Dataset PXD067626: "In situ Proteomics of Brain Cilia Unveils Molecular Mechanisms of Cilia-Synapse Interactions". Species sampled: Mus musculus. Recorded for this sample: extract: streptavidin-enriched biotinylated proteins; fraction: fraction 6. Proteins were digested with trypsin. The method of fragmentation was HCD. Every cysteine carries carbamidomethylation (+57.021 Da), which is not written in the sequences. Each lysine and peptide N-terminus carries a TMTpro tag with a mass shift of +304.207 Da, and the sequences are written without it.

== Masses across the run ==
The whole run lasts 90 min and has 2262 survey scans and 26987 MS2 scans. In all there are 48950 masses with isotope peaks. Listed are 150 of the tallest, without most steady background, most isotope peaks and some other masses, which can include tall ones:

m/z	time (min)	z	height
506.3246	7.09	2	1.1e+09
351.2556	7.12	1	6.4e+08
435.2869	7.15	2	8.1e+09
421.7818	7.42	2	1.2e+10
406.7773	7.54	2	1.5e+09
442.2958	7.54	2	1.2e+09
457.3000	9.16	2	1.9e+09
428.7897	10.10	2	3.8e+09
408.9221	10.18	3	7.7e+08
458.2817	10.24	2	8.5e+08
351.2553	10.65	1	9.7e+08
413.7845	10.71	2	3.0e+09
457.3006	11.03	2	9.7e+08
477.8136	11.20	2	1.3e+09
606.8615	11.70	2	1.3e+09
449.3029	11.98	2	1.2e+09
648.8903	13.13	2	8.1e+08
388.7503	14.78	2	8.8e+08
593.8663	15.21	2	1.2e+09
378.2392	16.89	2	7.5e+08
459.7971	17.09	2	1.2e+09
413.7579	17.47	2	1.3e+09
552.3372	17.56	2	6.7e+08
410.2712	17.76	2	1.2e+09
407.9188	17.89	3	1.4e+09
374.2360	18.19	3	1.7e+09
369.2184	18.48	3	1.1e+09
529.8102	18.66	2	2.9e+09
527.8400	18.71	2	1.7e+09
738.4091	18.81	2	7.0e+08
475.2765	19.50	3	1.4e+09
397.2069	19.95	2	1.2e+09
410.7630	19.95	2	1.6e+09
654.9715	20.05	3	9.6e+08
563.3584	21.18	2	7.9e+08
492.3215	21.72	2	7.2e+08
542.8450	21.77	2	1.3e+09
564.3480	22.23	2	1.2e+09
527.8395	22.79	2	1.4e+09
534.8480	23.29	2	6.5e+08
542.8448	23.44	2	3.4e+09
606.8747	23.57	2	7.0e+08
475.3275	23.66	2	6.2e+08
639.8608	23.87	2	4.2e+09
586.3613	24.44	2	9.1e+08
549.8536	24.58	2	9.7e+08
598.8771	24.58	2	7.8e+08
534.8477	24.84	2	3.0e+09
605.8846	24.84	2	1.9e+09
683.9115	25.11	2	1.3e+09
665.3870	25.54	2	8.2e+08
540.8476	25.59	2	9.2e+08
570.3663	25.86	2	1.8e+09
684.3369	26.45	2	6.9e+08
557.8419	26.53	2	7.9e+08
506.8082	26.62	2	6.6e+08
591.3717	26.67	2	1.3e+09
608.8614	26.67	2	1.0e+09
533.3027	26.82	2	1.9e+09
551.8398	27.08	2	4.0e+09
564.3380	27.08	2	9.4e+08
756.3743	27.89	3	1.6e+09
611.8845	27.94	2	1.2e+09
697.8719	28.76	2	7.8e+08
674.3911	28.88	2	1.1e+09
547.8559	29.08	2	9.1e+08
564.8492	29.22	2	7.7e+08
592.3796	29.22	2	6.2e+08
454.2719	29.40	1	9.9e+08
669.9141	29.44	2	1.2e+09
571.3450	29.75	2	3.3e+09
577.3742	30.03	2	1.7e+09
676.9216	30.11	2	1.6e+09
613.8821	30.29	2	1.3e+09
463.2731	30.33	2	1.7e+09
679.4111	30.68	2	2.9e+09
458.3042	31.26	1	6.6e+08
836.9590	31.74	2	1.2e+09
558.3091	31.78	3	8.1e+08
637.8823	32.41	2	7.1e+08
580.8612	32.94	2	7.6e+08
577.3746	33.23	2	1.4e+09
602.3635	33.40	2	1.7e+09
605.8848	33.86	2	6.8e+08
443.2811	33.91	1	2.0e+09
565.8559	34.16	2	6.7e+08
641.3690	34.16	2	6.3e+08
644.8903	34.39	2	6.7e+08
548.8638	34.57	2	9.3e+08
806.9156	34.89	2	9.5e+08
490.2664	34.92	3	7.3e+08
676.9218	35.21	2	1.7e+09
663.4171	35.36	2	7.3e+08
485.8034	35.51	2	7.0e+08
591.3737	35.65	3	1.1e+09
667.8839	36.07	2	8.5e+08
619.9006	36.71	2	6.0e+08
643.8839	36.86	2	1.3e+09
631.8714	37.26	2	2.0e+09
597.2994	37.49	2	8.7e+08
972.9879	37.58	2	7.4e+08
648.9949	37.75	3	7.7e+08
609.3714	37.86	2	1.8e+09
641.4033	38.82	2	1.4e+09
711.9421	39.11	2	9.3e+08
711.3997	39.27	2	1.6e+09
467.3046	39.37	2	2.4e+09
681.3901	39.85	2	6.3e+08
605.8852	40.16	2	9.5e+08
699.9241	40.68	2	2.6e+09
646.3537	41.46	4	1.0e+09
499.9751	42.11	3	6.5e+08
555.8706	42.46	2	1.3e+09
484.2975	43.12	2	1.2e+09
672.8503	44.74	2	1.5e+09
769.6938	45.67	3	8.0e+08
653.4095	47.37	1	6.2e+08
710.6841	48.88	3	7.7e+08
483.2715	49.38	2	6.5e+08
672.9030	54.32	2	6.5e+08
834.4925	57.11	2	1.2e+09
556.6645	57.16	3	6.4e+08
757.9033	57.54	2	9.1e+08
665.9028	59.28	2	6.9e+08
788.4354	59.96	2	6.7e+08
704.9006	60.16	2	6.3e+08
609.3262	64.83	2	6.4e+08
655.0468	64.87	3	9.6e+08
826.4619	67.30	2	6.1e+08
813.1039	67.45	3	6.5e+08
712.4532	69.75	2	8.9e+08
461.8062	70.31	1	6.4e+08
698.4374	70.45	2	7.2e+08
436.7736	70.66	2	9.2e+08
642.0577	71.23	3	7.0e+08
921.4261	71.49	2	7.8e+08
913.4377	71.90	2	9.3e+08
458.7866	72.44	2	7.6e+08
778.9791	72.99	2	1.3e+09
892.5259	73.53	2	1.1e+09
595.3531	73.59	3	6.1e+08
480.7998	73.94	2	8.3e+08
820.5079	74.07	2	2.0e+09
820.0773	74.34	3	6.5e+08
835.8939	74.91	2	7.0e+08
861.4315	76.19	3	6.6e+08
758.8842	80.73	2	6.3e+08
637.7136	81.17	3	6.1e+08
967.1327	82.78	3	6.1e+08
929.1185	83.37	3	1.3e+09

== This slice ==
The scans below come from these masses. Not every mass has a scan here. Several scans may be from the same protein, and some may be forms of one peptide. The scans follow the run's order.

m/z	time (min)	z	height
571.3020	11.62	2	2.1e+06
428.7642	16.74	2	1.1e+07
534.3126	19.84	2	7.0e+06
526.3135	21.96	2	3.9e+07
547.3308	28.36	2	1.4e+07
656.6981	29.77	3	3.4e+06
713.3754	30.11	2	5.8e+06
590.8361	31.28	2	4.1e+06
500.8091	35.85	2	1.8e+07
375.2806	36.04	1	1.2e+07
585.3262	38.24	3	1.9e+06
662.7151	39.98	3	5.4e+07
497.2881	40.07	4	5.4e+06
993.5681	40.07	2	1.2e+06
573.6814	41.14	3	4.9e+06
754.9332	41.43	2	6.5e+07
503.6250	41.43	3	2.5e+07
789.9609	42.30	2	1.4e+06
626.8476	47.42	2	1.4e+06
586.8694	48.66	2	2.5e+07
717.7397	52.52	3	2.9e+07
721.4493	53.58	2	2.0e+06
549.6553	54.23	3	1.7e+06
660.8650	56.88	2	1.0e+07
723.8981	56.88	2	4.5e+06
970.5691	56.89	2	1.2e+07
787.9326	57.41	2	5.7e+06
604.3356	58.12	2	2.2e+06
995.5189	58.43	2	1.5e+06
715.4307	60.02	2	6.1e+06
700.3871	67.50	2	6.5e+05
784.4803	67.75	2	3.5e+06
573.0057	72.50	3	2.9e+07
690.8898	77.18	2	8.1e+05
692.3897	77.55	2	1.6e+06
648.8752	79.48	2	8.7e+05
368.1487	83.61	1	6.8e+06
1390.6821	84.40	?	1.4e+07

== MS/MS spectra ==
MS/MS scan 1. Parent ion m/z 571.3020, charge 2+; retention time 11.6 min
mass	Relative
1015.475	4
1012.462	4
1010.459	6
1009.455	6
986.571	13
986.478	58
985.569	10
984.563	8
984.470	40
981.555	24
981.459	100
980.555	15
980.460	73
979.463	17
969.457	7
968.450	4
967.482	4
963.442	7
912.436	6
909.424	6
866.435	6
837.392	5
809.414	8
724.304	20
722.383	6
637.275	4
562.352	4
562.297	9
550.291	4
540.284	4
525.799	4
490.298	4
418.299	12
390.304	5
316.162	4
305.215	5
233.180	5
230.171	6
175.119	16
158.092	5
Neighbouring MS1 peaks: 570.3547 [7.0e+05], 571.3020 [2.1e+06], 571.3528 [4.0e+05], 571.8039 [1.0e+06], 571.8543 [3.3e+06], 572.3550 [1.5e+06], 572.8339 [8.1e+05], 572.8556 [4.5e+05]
Peaks accounted for: y7 at 724.304, y1 at 175.119, b1 at 418.299, p-H2O(2+) at 562.297, b5 at 809.414, b6 at 866.435, b4 at 722.383, y1-NH3 at 158.092, tag ion at 305.215, a1 at 390.304, y3-NH3 at 316.162, y6 at 637.275, b7 at 967.482, b3 at 562.352
Candidates, best first:
* ISGCSGTR, probability 0.99
Protein: 5-oxoprolinase (Oplah, Q8K010)

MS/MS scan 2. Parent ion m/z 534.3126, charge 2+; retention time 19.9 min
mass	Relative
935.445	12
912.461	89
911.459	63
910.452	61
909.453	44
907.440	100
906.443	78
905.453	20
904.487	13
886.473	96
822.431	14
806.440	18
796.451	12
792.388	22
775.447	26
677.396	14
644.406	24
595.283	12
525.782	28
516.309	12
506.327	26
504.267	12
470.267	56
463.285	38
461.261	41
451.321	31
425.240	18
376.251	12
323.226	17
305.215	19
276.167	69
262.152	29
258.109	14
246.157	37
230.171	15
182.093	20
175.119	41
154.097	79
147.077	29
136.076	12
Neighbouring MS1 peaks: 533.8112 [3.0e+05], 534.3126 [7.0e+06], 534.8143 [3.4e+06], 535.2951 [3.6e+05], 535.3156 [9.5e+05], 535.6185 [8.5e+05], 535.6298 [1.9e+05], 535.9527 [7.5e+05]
Peaks accounted for: none made
Candidates, best first: no confident match

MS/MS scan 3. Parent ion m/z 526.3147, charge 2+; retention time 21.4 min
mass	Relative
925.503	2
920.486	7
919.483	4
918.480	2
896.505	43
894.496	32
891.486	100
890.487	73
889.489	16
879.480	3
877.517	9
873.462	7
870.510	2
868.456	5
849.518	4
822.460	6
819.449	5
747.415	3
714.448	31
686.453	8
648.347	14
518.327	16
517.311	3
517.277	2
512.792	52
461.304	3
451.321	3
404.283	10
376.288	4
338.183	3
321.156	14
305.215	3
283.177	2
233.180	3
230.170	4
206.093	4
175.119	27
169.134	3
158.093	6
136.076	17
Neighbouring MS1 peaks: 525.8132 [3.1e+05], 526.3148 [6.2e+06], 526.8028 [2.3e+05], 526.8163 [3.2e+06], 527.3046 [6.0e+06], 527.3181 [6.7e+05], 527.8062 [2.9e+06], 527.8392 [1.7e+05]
Peaks accounted for: b5 at 714.448, y1 at 175.119, Y immonium at 136.076, b3 at 518.327, y6 at 648.347, y2-NH3 at 321.156, b1 at 404.283, b6 at 877.517, a5 at 686.453, y1-NH3 at 158.093, a6 at 849.518, a1 at 376.288, p-H2O(2+) at 517.311, tag ion at 305.215, b2 at 461.304, y2 at 338.183, y4-NH3 at 517.277
Candidates, best first:
* VGGPVYR, probability 0.99
Protein: Phosphoribosylformylglycinamidine synthase (Pfas, Q5SUR0)

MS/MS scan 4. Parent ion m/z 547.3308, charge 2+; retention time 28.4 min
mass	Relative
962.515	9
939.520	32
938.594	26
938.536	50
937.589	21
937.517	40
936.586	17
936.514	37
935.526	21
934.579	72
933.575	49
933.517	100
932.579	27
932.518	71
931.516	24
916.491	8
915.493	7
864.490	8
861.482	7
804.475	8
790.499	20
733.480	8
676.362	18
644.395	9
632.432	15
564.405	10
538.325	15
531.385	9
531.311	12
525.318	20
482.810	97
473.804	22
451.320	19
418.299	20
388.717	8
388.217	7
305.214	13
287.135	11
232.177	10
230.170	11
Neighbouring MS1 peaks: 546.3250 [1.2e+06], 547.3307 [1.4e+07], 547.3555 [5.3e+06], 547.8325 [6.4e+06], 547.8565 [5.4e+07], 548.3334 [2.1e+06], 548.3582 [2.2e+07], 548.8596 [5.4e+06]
Peaks accounted for: b6(2+) at 473.804, b5 at 790.499, b1 at 418.299, y6 at 676.362, p-H2O(2+) at 538.325, b3 at 632.432, tag ion at 305.214, y2-NH3 at 287.135, b2 at 531.385, b4 at 733.480
Candidates, best first:
* LLTTGRE, probability 0.90
Protein: Vacuolar protein sorting-associated protein VTA1 homolog (Vta1, Q9CR26)

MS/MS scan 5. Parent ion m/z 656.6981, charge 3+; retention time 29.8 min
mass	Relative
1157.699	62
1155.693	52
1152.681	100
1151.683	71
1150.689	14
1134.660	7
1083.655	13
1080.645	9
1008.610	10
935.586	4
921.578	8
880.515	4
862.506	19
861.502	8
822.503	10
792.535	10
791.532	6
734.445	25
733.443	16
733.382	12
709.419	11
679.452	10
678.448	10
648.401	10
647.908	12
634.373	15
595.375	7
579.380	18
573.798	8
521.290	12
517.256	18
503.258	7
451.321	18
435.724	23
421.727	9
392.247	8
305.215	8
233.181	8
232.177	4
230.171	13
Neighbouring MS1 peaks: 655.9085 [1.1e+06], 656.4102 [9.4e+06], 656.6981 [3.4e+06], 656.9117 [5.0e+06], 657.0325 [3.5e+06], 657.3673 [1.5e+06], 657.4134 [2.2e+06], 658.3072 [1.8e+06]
Peaks accounted for: b5(2+) at 435.724, y1 at 451.321, b6(2+) at 517.256, b4 at 733.382, y4 at 709.419, y5 at 822.503, y7-H2O at 1080.645, b7(2+) at 573.798, tag ion at 305.215, y3 at 595.375, y6 at 935.586
Candidates, best first:
* QQGDHYILNGSK, probability 0.99
Protein: Isobutyryl-CoA dehydrogenase, mitochondrial (Acad8, Q9D7B6)

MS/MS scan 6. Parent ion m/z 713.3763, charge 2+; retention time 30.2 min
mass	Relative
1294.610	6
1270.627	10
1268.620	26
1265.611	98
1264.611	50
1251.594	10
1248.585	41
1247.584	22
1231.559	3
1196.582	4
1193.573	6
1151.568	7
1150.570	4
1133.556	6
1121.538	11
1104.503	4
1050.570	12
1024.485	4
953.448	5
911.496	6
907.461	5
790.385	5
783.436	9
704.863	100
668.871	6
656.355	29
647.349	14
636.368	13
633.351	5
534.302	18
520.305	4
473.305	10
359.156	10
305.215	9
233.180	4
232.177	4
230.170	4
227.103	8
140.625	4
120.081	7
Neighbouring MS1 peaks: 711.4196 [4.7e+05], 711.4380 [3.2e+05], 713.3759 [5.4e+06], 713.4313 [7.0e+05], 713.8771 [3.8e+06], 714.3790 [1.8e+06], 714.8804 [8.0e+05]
Peaks accounted for: p-NH3(2+) at 704.863, b6(2+) at 534.302, b8(2+) at 647.349, b3 at 636.368, b6-NH3 at 1050.570, y3 at 359.156, b2 at 473.305, tag ion at 305.215, b4 at 783.436, F immonium at 120.081, b5 at 911.496, y7 at 953.448, y6 at 790.385, y8 at 1024.485
Candidates, best first:
* PAYFQRPEN, probability 0.99
Protein: Eukaryotic translation initiation factor 3 subunit A (Eif3a, P23116)

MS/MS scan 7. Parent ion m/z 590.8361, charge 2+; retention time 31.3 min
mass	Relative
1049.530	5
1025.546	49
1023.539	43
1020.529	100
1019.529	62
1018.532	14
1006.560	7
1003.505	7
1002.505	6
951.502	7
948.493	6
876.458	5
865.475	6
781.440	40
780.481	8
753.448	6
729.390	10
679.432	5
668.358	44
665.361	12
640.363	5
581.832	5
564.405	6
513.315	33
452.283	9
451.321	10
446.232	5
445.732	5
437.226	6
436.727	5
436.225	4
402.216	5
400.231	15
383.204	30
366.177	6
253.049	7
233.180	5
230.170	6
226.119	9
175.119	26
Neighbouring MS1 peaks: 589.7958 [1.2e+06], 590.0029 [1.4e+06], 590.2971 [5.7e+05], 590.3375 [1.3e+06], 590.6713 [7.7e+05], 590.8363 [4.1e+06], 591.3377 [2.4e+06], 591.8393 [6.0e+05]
Peaks accounted for: b3 at 668.358, b4 at 781.440, y4 at 513.315, y3-NH3 at 383.204, y1 at 175.119, y3 at 400.231, y6 at 729.390, b1 at 452.283, b6 at 1006.560, a4 at 753.448, a3 at 640.363, p-H2O(2+) at 581.832
Candidates, best first:
* FSEIPQR, probability 0.95
Protein: SWI/SNF-related matrix-associated actin-dependent regulator of chromatin subfamily D member 1 (Smarcd1, Q61466) (or a close relative)

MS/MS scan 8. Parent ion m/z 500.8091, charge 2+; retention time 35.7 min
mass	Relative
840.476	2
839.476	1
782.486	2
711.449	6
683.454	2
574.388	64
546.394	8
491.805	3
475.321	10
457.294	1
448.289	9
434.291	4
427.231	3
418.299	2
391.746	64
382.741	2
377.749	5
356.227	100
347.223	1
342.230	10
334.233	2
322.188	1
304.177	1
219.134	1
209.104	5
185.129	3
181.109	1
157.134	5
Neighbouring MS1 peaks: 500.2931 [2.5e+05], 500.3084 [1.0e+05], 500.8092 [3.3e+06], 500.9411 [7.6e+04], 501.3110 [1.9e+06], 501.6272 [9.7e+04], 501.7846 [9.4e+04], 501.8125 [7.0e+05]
Peaks accounted for: b4(2+) at 356.227, b3 at 574.388, b5(2+) at 391.746, b2 at 475.321, b6(2+) at 448.289, a3 at 546.394, b4 at 711.449, int HA at 209.104, int AL-CO at 157.134, p-H2O(2+) at 491.805, y4 at 427.231, int AL at 185.129, b1 at 418.299, a4 at 683.454, b5-H2O(2+) at 382.741, b5 at 782.486, y2 at 219.134, int HA-CO at 181.109, b4-H2O(2+) at 347.223, int HAL at 322.188
Candidates, best first:
* LGVHALS, probability 0.98
Protein: L-lactate dehydrogenase A chain (Ldha, P06151)

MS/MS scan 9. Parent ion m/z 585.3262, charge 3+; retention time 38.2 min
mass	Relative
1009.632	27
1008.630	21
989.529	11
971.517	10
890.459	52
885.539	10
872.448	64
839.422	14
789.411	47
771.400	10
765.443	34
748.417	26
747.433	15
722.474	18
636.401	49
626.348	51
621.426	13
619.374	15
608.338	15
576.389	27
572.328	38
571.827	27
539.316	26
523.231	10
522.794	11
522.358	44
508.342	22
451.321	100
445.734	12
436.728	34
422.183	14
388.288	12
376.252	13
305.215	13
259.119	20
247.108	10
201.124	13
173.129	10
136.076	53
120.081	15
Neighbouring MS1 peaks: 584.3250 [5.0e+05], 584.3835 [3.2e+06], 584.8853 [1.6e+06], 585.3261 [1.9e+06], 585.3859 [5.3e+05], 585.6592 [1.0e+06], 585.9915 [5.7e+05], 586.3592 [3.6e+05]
Peaks accounted for: y1 at 451.321, b5-H2O at 872.448, Y immonium at 136.076, b5 at 890.459, b3 at 626.348, y3 at 636.401, b4 at 789.411, y2 at 522.358, y4 at 765.443, y4-NH3 at 748.417, b2 at 539.316, y4-H2O at 747.433, y3-NH3 at 619.374, b1 at 376.252, tag ion at 305.215, int TV at 201.124, b6 at 989.529, b4-H2O at 771.400, int TV-CO at 173.129, b6-H2O at 971.517
Candidates, best first:
* AYSYTVENAK, probability 0.99
Protein: Tryptophan--tRNA ligase, cytoplasmic (Wars1, P32921)

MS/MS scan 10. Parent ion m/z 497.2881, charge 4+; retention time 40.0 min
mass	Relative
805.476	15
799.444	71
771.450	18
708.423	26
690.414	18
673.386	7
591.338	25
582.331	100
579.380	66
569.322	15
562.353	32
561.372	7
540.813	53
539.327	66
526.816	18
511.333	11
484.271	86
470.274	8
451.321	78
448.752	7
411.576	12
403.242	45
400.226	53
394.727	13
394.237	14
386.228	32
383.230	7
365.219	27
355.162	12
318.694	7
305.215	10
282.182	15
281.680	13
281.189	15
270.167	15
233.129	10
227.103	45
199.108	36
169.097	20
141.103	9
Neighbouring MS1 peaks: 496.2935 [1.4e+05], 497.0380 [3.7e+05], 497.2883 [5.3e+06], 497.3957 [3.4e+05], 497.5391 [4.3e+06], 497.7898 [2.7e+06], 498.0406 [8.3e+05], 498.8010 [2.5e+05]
Peaks accounted for: b8-H2O(2+) at 582.331, b6(2+) at 484.271, y1 at 451.321, b4 at 799.444, b2 at 539.327, y2 at 579.380, b7(2+) at 540.813, b4(2+) at 400.226, y4(2+) at 403.242, int PE at 227.103, int TP at 199.108, y2-NH3 at 562.353, y3 at 708.423, b8(2+) at 591.338, int PA at 169.097, a4 at 771.450, y3-H2O at 690.414, b2(2+) at 270.167, int PAL at 282.182, y4 at 805.476, y4-H2O(2+) at 394.237, y2-NH3(2+) at 281.680, y4-NH3(2+) at 394.727, int PEQ at 355.162, a2 at 511.333, tag ion at 305.215, int PA-CO at 141.103, int PALT at 383.230, b5(2+) at 448.752, y2-H2O at 561.372, b3(2+) at 318.694
Candidates, best first:
* PHPYPALTPEQK, probability 0.99
Protein: Fructose-bisphosphate aldolase A (Aldoa, P05064)

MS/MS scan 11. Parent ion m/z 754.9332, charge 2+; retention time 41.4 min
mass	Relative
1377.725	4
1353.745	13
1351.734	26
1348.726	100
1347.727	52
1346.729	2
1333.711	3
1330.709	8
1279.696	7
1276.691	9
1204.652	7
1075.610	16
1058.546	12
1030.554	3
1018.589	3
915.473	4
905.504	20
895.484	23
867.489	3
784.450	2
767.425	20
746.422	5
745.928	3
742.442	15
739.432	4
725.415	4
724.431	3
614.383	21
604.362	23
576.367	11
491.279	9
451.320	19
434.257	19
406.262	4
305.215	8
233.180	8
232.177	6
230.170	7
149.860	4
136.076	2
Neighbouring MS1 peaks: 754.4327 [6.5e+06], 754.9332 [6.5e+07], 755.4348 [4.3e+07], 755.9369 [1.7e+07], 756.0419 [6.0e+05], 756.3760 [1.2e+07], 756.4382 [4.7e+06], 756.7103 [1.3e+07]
Peaks accounted for: b5 at 895.484, b3 at 604.362, y2 at 614.383, b4 at 767.425, y4 at 905.504, b1 at 434.257, y1 at 451.320, y6 at 1075.610, y3 at 742.442, b6 at 1058.546, a3 at 576.367, b2 at 491.279, tag ion at 305.215, p-NH3(2+) at 746.422, a1 at 406.262, a4 at 739.432, y3-NH3 at 725.415, a5 at 867.489, a6 at 1030.554, p-H2O(2+) at 745.928, y5 at 1018.589, y3-H2O at 724.431, Y immonium at 136.076
Candidates, best first:
* EGLYQYK, probability 0.99
Protein: Eukaryotic translation initiation factor 3 subunit A (Eif3a, P23116)

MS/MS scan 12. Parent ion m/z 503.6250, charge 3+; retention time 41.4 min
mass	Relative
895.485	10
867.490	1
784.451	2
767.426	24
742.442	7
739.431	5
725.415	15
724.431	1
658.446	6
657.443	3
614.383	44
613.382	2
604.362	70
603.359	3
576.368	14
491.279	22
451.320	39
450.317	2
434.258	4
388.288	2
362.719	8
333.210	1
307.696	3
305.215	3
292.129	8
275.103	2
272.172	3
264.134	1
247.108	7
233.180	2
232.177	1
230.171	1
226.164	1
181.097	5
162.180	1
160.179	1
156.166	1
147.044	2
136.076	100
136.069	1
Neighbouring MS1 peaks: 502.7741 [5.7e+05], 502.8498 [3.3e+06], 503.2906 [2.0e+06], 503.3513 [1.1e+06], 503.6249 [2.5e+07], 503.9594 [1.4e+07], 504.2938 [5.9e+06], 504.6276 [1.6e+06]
Same neutral mass as scan 11, at another charge and at about the same time. The peaks in common include scan 11's b1, b2, b3, b4, b5, y1, y2 and y3.
Peaks accounted for: Y immonium at 136.076, b3 at 604.362, y2 at 614.383, y1 at 451.320, b4 at 767.426, b2 at 491.279, y3-NH3 at 725.415, a3 at 576.368, b5 at 895.485, int YQ at 292.129, y3 at 742.442, a4 at 739.431, b1 at 434.258, tag ion at 305.215, y2(2+) at 307.696, a5 at 867.490, y3-H2O at 724.431, y1(2+) at 226.164, int YQ-CO at 264.134
Candidates, best first:
* EGLYQYK, probability 0.99
Protein: Eukaryotic translation initiation factor 3 subunit A (Eif3a, P23116)

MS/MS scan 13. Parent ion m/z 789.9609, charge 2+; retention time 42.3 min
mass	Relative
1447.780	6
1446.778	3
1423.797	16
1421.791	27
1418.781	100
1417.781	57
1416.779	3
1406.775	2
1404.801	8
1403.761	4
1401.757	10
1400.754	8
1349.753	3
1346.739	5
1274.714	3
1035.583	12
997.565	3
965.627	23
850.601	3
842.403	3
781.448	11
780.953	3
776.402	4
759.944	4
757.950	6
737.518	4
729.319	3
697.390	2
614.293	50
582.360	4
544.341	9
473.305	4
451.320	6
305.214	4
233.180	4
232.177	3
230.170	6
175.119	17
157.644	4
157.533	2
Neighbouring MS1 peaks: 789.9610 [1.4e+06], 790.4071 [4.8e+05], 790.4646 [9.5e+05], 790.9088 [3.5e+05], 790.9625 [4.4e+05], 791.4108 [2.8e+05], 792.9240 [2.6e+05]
Peaks accounted for: y4 at 614.293, b3 at 965.627, y1 at 175.119, p-NH3(2+) at 781.448, b6 at 1404.801, tag ion at 305.214, b1 at 737.518, p-H2O(2+) at 780.953, y5 at 729.319, y6 at 842.403, b2 at 850.601
Candidates, best first:
* KIDYFER, probability 0.95
Protein: Eukaryotic translation initiation factor 3 subunit A (Eif3a, P23116)

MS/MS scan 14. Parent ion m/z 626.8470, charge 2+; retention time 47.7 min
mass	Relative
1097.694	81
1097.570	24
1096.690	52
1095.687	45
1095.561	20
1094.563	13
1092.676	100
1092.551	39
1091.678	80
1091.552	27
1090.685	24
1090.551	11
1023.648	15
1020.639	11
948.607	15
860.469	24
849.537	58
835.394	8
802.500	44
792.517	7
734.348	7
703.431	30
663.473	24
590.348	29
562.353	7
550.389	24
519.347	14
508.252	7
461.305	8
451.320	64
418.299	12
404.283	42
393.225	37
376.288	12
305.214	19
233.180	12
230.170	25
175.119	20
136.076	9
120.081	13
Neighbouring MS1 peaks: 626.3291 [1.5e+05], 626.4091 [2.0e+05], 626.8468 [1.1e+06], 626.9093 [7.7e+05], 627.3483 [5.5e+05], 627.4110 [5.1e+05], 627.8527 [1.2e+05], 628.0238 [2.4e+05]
Peaks accounted for: y3 at 393.225, b5 at 860.469, y1 at 175.119, tag ion at 305.214, b2 at 519.347, F immonium at 120.081, b1 at 418.299, y7 at 835.394, y4 at 508.252, y6 at 734.348
Candidates, best first:
* LTPEDFAR, probability 0.90
Protein: Vacuolar protein sorting-associated protein VTA1 homolog (Vta1, Q9CR26)

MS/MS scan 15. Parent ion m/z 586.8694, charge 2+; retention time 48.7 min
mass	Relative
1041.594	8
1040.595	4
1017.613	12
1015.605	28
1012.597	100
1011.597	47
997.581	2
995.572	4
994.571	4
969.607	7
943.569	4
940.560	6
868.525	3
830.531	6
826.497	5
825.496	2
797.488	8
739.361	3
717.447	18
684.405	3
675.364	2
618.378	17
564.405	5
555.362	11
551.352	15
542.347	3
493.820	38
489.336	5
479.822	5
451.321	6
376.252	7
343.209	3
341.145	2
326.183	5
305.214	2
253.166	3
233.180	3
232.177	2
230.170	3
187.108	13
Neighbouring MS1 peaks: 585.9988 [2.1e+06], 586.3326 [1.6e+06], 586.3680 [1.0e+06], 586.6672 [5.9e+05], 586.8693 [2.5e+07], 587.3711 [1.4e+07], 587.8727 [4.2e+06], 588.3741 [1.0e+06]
Peaks accounted for: b6(2+) at 493.820, b4 at 717.447, b3 at 618.378, y2 at 187.108, y5 at 555.362, y7 at 797.488, b6-NH3 at 969.607, b1 at 376.252, b5 at 830.531, y3-NH3 at 326.183, b2 at 489.336, y6 at 684.405, b7(2+) at 542.347, y3 at 343.209, tag ion at 305.214
Candidates, best first:
* ALEVIRPA, probability 0.99
Protein: Eukaryotic translation initiation factor 3 subunit A (Eif3a, P23116)

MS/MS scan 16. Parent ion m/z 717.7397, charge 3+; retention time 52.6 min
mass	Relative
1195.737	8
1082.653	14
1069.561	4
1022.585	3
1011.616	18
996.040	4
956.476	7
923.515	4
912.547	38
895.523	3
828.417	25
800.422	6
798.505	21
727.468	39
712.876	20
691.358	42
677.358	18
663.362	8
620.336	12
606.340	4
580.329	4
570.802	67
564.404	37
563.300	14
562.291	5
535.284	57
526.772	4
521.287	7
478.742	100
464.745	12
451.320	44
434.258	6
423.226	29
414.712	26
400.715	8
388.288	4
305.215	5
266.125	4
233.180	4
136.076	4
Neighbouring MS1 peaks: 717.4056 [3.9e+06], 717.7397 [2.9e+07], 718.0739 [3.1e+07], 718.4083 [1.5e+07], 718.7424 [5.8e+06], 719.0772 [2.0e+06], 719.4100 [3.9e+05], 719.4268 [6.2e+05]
Peaks accounted for: b5(2+) at 478.742, b7(2+) at 570.802, b6(2+) at 535.284, y1 at 451.320, b3 at 691.358, y3 at 727.468, y5 at 912.547, y2 at 564.404, b4(2+) at 414.712, b4 at 828.417, y4 at 798.505, b10(2+) at 712.876, b9(2+) at 677.358, y6 at 1011.616, y7 at 1082.653, b2 at 563.300, b8(2+) at 620.336, y8 at 1195.737, a3 at 663.362, b5 at 956.476, a4 at 800.422, b1 at 434.258, b7-NH3(2+) at 562.291, tag ion at 305.215, Y immonium at 136.076, int QH at 266.125, b6 at 1069.561, b6-NH3(2+) at 526.772, y5-NH3 at 895.523
Candidates, best first:
* EEQHQLAVNAYLK, probability 0.99
Protein: Eukaryotic translation initiation factor 3 subunit A (Eif3a, P23116)

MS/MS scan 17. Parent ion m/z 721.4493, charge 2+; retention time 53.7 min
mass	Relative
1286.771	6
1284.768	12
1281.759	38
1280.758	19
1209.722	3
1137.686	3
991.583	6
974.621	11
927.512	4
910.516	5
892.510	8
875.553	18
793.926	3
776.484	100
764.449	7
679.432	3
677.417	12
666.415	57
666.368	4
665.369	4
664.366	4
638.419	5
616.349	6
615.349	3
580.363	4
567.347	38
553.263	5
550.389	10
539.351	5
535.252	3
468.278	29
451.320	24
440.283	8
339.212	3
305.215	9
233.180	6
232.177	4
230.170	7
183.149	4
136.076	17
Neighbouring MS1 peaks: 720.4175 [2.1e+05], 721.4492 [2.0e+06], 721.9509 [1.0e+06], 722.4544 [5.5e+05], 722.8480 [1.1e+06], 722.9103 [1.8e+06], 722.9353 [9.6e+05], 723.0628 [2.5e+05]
Peaks accounted for: y4 at 776.484, b3 at 666.415, b2 at 567.347, b1 at 468.278, y1 at 451.320, y5 at 875.553, Y immonium at 136.076, y6 at 974.621, y2 at 550.389, tag ion at 305.215, b5 at 892.510, a1 at 440.283, b6 at 991.583, a2 at 539.351, a3 at 638.419, y3 at 679.432
Candidates, best first:
* YVVPEVK, probability 0.99
Protein: Eukaryotic translation initiation factor 3 subunit A (Eif3a, P23116)

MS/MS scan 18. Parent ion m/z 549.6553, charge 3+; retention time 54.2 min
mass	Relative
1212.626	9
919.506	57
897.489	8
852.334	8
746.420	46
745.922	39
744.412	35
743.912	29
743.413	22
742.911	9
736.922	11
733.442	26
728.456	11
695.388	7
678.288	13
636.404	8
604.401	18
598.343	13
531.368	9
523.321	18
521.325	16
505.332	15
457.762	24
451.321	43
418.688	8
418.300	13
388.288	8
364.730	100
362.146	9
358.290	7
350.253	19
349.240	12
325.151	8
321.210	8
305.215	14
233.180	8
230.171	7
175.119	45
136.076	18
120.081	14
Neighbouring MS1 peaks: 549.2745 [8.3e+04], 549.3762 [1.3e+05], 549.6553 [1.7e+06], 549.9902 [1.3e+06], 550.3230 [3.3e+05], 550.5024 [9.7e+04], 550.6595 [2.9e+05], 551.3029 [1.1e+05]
Peaks accounted for: y6(2+) at 364.730, b6 at 919.506, y1 at 175.119, b4 at 733.442, y8(2+) at 457.762, b3 at 604.401, b2 at 505.332, tag ion at 305.215, y5-NH3 at 598.343, b1 at 418.300, y6 at 728.456, b11(2+) at 736.922, y11-NH3 at 1212.626, y8-NH3 at 897.489
Candidates, best first:
* LSVEADINGLRR, probability 0.99
Protein: Keratin, type I cytoskeletal 17 (KRT17, Q04695, Homo sapiens) (or a close relative), a common contaminant

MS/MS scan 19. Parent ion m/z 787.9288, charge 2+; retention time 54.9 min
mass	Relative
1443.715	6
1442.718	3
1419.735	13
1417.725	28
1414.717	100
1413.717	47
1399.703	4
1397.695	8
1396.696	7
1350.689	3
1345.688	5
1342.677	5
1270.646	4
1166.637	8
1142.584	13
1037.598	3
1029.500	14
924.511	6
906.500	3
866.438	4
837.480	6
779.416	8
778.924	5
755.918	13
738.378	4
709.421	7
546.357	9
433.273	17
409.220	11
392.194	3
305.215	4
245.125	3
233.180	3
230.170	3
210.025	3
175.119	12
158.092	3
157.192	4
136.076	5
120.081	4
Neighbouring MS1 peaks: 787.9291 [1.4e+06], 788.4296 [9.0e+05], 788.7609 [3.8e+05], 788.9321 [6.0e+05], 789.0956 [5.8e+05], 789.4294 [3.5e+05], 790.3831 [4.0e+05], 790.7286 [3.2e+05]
Peaks accounted for: b1 at 433.273, y8 at 1029.500, y9 at 1142.584, y1 at 175.119, y3 at 409.220, b2 at 546.357, b7 at 1166.637, p-NH3(2+) at 779.416, b3 at 709.421, b5 at 924.511, b4 at 837.480, p-H2O(2+) at 778.924, Y immonium at 136.076, tag ion at 305.215, F immonium at 120.081, y7 at 866.438, y6 at 738.378, y1-NH3 at 158.092, b5-H2O at 906.500, y2-NH3 at 245.125, b6 at 1037.598, y3-NH3 at 392.194
Candidates, best first:
* QIYQSIEFSR, probability 0.99
Protein: Eukaryotic translation initiation factor 3 subunit A (Eif3a, P23116)

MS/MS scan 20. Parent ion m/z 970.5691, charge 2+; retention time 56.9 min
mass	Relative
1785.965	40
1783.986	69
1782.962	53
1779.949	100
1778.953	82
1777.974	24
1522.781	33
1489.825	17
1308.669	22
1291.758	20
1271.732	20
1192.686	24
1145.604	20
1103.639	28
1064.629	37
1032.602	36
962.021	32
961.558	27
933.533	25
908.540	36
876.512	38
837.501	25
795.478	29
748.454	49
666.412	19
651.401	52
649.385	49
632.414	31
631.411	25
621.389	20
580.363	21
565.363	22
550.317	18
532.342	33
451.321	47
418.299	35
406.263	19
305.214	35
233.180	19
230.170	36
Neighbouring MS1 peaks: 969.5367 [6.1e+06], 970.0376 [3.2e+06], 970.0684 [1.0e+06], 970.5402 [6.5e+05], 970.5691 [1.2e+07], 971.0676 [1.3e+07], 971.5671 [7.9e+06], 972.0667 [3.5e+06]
Peaks accounted for: y3 at 651.401, b4 at 649.385, b5 at 748.454, y1 at 451.321, b6 at 876.512, y8 at 1064.629, b8 at 1032.602, y6 at 908.540, tag ion at 305.214, b9 at 1103.639, p-H2O(2+) at 961.558, y5 at 837.501, b7 at 933.533, y9 at 1192.686, y2 at 580.363, y10 at 1291.758, b11-H2O at 1271.732, a4 at 621.389, b1 at 406.263, b3 at 550.317, b13 at 1489.825
Candidates, best first:
* TSGVVQGVASVAEK, probability 0.99
Protein: Beta-synuclein (Sncb, Q91ZZ3)

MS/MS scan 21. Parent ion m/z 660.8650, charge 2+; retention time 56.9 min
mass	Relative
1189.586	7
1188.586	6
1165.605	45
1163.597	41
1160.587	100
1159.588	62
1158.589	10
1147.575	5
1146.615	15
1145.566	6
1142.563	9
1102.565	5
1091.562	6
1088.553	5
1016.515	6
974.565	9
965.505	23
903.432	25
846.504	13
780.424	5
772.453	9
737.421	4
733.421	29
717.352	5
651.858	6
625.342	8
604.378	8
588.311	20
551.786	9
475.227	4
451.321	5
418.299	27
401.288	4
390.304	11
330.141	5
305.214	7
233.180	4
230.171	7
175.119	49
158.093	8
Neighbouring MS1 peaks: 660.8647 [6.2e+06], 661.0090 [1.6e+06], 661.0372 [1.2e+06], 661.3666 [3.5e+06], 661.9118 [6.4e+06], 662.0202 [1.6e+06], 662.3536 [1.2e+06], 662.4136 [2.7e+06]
Peaks accounted for: y1 at 175.119, b3 at 733.421, b1 at 418.299, y7 at 903.432, y5 at 588.311, b7 at 1146.615, b4 at 846.504, a1 at 390.304, b5 at 974.565, b2 at 604.378, y1-NH3 at 158.093, tag ion at 305.214, p-H2O(2+) at 651.858, y6 at 717.352, y3-NH3 at 330.141, y4 at 475.227
Candidates, best first:
* LWELQGDR, probability 0.99
Protein: UMP-CMP kinase 2, mitochondrial (Cmpk2, Q3U5Q7)

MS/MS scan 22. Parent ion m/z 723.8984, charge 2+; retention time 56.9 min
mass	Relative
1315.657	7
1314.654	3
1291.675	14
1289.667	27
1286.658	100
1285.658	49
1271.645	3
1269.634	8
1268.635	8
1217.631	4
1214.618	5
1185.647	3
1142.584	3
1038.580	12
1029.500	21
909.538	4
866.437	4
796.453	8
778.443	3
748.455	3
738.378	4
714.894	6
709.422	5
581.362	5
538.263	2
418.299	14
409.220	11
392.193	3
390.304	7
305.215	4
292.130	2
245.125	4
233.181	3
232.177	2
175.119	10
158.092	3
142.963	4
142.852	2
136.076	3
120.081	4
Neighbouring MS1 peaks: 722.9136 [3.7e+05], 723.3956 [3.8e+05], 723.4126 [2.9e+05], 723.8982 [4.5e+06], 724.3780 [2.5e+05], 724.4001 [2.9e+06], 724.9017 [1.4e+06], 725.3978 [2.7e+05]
Relative to scan 19, this peptide measures about 128.06 Da lighter. The peaks in common include that scan's y1, y3, y6, y7 and y8. Moved by the same mass: scan 19's b2 to 418.299 (b1 here), b3 to 581.362 (b2 here), b4 to 709.422 (b3 here), b5 to 796.453 (b4 here), b6 to 909.538 (b5 here).
Peaks accounted for: y8 at 1029.500, b1 at 418.299, b6 at 1038.580, y3 at 409.220, y1 at 175.119, b4 at 796.453, a1 at 390.304, p-H2O(2+) at 714.894, b2 at 581.362, b3 at 709.422, F immonium at 120.081, y2-NH3 at 245.125, y7 at 866.437, y6 at 738.378, tag ion at 305.215, b5 at 909.538, y1-NH3 at 158.092, b4-H2O at 778.443, Y immonium at 136.076, b7 at 1185.647, y3-NH3 at 392.193, y4 at 538.263
Candidates, best first:
* IYQSIEFSR, probability 0.99
Protein: Eukaryotic translation initiation factor 3 subunit A (Eif3a, P23116)

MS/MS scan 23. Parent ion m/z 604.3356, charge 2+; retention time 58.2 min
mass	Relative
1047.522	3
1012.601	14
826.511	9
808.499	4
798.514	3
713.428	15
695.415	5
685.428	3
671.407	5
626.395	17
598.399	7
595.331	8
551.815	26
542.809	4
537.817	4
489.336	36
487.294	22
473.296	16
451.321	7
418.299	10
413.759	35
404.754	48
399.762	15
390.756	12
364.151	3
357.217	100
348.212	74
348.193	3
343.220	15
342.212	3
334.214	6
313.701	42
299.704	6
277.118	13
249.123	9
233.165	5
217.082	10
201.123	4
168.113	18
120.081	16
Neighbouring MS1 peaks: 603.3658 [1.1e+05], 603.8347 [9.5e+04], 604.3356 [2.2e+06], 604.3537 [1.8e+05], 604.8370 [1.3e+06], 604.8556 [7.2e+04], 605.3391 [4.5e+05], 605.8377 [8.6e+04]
Peaks accounted for: b4(2+) at 357.217, b4-H2O(2+) at 348.212, b5-H2O(2+) at 404.754, b2 at 489.336, b5(2+) at 413.759, b7(2+) at 551.815, b6(2+) at 487.294, b3 at 626.395, F immonium at 120.081, b4 at 713.428, int FE at 277.118, y2-H2O at 217.082, b1 at 418.299, b5 at 826.511, int FE-CO at 249.123, p-H2O(2+) at 595.331, a3 at 598.399, b4-H2O at 695.415, b7-H2O(2+) at 542.809, int SL at 201.123, b5-H2O at 808.499, int SLF at 348.193, y3-H2O at 364.151, a5 at 798.514, a4 at 685.428
Candidates, best first:
* LAHSLFES, probability 0.99
Protein: Phosphoribosylformylglycinamidine synthase (Pfas, Q5SUR0)

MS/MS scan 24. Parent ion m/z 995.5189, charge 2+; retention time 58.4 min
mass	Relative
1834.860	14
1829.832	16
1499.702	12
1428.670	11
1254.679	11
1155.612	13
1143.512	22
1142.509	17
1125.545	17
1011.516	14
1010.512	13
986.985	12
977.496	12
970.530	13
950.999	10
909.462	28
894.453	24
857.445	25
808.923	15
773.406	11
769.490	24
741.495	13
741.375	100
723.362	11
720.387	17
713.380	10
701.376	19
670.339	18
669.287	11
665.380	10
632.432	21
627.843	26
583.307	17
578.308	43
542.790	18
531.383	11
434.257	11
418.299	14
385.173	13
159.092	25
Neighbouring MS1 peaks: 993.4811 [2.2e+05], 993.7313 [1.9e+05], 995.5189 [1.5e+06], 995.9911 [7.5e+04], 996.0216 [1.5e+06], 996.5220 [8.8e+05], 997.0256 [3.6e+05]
Peaks accounted for: b9(2+) at 578.308, b10(2+) at 627.843, b5 at 857.445, b16(2+) at 894.453, b11(2+) at 701.376, y15-H2O(2+) at 670.339, b4 at 720.387, b14(2+) at 808.923, b9 at 1155.612, b6 at 970.530, b1 at 434.257, b10 at 1254.679, b13(2+) at 773.406, b17(2+) at 950.999
Candidates, best first:
* EQASHLGGAVFSGAGNIA, probability 0.99
Protein: Beta-synuclein (Sncb, Q91ZZ3)

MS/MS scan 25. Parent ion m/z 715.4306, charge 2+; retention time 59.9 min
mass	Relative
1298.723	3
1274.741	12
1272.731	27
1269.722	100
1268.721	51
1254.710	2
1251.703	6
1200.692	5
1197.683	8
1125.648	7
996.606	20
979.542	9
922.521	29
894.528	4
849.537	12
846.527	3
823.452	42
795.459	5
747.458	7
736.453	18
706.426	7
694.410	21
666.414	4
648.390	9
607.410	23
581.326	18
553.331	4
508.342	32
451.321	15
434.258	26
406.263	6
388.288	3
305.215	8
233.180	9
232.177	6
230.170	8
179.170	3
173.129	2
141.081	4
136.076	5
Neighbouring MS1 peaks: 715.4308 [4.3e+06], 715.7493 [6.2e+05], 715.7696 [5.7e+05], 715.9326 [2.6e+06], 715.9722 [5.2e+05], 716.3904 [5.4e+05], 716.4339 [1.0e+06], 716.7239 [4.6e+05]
Peaks accounted for: b4 at 823.452, y2 at 508.342, b5 at 922.521, b1 at 434.258, y3 at 607.410, b3 at 694.410, y6 at 996.606, b2 at 581.326, y4 at 736.453, y1 at 451.321, y5 at 849.537, b6 at 979.542, tag ion at 305.215, p-H2O(2+) at 706.426, a1 at 406.263, a4 at 795.459, a2 at 553.331, a3 at 666.414, a5 at 894.528
Candidates, best first:
* EFLEVGK, probability 0.99
Protein: Eukaryotic translation initiation factor 3 subunit A (Eif3a, P23116)

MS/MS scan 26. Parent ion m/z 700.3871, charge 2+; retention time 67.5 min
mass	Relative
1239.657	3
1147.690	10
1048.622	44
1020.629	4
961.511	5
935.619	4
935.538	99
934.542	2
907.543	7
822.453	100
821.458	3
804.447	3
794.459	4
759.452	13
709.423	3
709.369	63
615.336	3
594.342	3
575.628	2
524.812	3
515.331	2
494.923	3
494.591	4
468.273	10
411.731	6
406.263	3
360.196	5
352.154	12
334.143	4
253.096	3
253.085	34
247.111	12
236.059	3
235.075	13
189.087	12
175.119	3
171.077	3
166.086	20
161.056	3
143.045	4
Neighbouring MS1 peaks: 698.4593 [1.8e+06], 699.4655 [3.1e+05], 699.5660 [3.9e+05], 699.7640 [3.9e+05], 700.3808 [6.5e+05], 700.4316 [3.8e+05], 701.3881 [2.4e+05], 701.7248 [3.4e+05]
Peaks accounted for: b5 at 822.453, b6 at 935.538, b4 at 709.369, b7 at 1048.622, y2 at 253.085, y2-H2O at 235.075, y2-CH4SO at 189.087, y3 at 352.154, int VM[Oxidation] at 247.111, b8 at 1147.690, a6 at 907.543, int LVM[Oxidation] at 360.196, a5 at 794.459, a7 at 1020.629, y3-H2O at 334.143, b1 at 406.263, b3 at 594.342, b5-H2O at 804.447
Candidates, best first:
* TTSDLLLVM[Oxidation]S, probability 0.99
Protein: UTP--glucose-1-phosphate uridylyltransferase (Ugp2, Q91ZJ5)

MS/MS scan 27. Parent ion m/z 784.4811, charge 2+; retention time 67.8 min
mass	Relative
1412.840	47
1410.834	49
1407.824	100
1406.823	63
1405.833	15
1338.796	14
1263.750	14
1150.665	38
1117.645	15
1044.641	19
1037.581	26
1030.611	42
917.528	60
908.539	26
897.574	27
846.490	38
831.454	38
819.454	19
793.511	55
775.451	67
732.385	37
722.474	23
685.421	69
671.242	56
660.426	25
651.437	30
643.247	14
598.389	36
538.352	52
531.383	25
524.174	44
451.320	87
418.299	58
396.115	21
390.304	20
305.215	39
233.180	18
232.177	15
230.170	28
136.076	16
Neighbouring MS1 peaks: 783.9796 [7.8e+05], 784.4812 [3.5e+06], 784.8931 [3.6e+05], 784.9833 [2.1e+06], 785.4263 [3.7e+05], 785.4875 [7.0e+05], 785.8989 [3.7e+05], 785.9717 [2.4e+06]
Peaks accounted for: y1 at 451.320, b4 at 775.451, b6 at 917.528, b1 at 418.299, y5 at 793.511, y2 at 538.352, b7 at 1030.611, tag ion at 305.215, b5 at 846.490, y8 at 1150.665, y3 at 651.437, y6 at 908.539, y7 at 1037.581, b2 at 531.383, b3 at 660.426, y4 at 722.474, a1 at 390.304, b8 at 1117.645
Candidates, best first:
* LLEDAALSK, probability 0.99
Protein: SWI/SNF-related matrix-associated actin-dependent regulator of chromatin subfamily D member 1 (Smarcd1, Q61466)

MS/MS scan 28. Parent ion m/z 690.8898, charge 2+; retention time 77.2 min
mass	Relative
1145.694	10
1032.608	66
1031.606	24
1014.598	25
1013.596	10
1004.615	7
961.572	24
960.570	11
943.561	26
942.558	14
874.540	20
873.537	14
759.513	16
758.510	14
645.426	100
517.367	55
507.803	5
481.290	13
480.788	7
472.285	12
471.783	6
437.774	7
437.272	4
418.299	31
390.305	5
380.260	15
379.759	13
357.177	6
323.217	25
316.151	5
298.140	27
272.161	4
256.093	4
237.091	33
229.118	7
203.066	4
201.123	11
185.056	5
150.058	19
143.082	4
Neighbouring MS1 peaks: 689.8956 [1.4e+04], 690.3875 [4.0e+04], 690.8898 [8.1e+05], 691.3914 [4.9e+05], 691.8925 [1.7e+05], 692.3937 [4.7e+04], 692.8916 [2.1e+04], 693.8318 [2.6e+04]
Peaks accounted for: b3 at 645.426, b2 at 517.367, y2 at 237.091, b1 at 418.299, int LDS-H2O at 298.140, b7 at 1031.606, y1 at 150.058, b4 at 758.510, b5 at 873.537, b6-H2O at 942.558, b6 at 960.570, int IS at 201.123, b7-H2O at 1013.596, int LD at 229.118, int QLD at 357.177, int LDS at 316.151, int DS-H2O at 185.056, a1 at 390.305, int DS at 203.066, int SAI at 272.161
Candidates, best first:
* LVQLDSAISM, probability 0.99
Protein: Eukaryotic translation initiation factor 3 subunit A (Eif3a, P23116)

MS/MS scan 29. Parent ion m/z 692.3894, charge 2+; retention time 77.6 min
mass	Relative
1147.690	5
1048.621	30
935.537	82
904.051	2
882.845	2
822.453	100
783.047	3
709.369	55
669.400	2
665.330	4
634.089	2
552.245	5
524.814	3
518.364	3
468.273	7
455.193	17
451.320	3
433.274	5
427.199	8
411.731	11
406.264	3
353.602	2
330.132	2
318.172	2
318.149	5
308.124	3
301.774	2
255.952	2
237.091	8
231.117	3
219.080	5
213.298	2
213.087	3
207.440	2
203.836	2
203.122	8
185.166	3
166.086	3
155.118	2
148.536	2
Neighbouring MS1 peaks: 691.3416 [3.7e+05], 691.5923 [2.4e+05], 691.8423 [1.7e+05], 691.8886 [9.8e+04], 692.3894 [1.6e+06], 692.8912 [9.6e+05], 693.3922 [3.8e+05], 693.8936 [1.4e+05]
Against scan 26, this peptide measures about 16.00 Da lighter. The peaks in common include that scan's b1, b4, b5, b6, b7 and b8. Moved by the same mass: scan 26's y2 to 237.091.
Peaks accounted for: b5 at 822.453, b6 at 935.537, b4 at 709.369, b7 at 1048.621, y2 at 237.091, int VM-CO at 203.122, y3-H2O at 318.149, y2-H2O at 219.080, b8 at 1147.690, int VM at 231.117, b1 at 406.264
Candidates, best first:
* TTSDLLLVMS, probability 0.99
Protein: UTP--glucose-1-phosphate uridylyltransferase (Ugp2, Q91ZJ5)

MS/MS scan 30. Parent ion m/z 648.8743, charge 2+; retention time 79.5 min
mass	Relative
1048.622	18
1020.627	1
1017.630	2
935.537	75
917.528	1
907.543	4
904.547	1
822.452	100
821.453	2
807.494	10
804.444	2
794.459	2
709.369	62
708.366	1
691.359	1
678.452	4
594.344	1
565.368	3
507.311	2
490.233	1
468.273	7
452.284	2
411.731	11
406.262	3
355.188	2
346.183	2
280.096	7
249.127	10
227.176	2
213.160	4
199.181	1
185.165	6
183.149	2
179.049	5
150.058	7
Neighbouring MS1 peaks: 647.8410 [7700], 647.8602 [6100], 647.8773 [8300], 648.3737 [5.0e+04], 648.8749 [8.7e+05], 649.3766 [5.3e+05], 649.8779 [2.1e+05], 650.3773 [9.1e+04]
Relative to scan 29, the neutral mass is about 87.03 Da lighter. Shared peaks include that scan's b1, b4, b5, b6 and b7. Shifted by that mass: scan 29's y2 to 150.058 (y1 here).
Peaks accounted for: b5 at 822.452, b6 at 935.537, b4 at 709.369, b7 at 1048.622, y2 at 249.127, y1 at 150.058, int LV-CO at 185.165, int LV at 213.160, a6 at 907.543, b1 at 406.262, a5 at 794.459, b2 at 507.311, b5-H2O at 804.444, int LL at 227.176, int LL-CO at 199.181, b3 at 594.344, a7 at 1020.627, b4-H2O at 691.359, b6-H2O at 917.528
Candidates, best first:
* TTSDLLLVM, probability 0.99
Protein: UTP--glucose-1-phosphate uridylyltransferase (Ugp2, Q91ZJ5)

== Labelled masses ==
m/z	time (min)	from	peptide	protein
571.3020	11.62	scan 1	ISGCSGTR	Oplah
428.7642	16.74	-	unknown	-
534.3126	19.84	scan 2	unknown	-
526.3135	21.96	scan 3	VGGPVYR	Pfas
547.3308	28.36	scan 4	LLTTGRE	Vta1
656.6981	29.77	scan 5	QQGDHYILNGSK	Acad8
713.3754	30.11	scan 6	PAYFQRPEN	Eif3a
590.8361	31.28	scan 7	FSEIPQR	Smarcd1 (or a close relative)
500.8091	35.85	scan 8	LGVHALS	Ldha
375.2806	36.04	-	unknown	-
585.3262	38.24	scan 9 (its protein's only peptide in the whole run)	AYSYTVENAK	Wars1 (rests on one peptide)
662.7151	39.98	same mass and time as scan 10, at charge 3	PHPYPALTPEQK	Aldoa
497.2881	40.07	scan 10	PHPYPALTPEQK	Aldoa
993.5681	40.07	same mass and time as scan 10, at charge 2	PHPYPALTPEQK	Aldoa
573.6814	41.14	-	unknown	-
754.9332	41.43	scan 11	EGLYQYK	Eif3a
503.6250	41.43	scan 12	EGLYQYK	Eif3a
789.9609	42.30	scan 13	KIDYFER	Eif3a
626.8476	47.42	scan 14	LTPEDFAR	Vta1
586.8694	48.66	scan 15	ALEVIRPA	Eif3a
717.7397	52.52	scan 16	EEQHQLAVNAYLK	Eif3a
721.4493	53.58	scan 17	YVVPEVK	Eif3a
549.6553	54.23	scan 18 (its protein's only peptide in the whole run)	LSVEADINGLRR	KRT17 of Homo sapiens (or a close relative), a contaminant (rests on one peptide)
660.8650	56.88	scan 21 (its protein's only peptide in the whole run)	LWELQGDR	Cmpk2 (rests on one peptide)
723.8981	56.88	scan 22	IYQSIEFSR	Eif3a
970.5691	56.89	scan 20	TSGVVQGVASVAEK	Sncb
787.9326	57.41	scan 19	QIYQSIEFSR	Eif3a
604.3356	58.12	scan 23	LAHSLFES	Pfas
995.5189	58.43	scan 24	EQASHLGGAVFSGAGNIA	Sncb
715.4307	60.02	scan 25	EFLEVGK	Eif3a
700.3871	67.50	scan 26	TTSDLLLVM[Oxidation]S	Ugp2
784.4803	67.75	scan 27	LLEDAALSK	Smarcd1
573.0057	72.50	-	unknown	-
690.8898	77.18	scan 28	LVQLDSAISM	Eif3a
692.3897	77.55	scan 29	TTSDLLLVMS	Ugp2
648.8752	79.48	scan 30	TTSDLLLVM	Ugp2
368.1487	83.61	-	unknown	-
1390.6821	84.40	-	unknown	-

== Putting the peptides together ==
- Scans 3 and 23: 2 peptides of Phosphoribosylformylglycinamidine synthase (Pfas, Q5SUR0). These scans cover residues 246-253 and 452-458 of its 1337 residues.
- Scans 4 and 14: 2 peptides of Vacuolar protein sorting-associated protein VTA1 homolog (Vta1, Q9CR26). These scans cover residues 266-273 and 303-309 of its 309 residues.
- Scans 6, 11, 12, 13, 15, 16, 17, 19, 22, 25 and 28: 10 peptides of Eukaryotic translation initiation factor 3 subunit A (Eif3a, P23116). These scans cover residues 2-10, 17-23, 69-75, 234-243, 382-388, 445-454, 533-540, 547-559 and 694-700 of its 1344 residues.
- Scans 7 and 27: 2 peptides of SWI/SNF-related matrix-associated actin-dependent regulator of chromatin subfamily D member 1 (Smarcd1, Q61466). These scans cover residues 215-223 and 354-360 of its 515 residues. 1 of the peptides could also come from a close relative.
- Scans 20 and 24: 2 peptides of Beta-synuclein (Sncb, Q91ZZ3). These scans cover residues 44-57 and 60-77 of its 133 residues.
- Scans 26, 29 and 30: 2 peptides of UTP--glucose-1-phosphate uridylyltransferase (Ugp2, Q91ZJ5). These scans cover residues 397-406 of its 508 residues.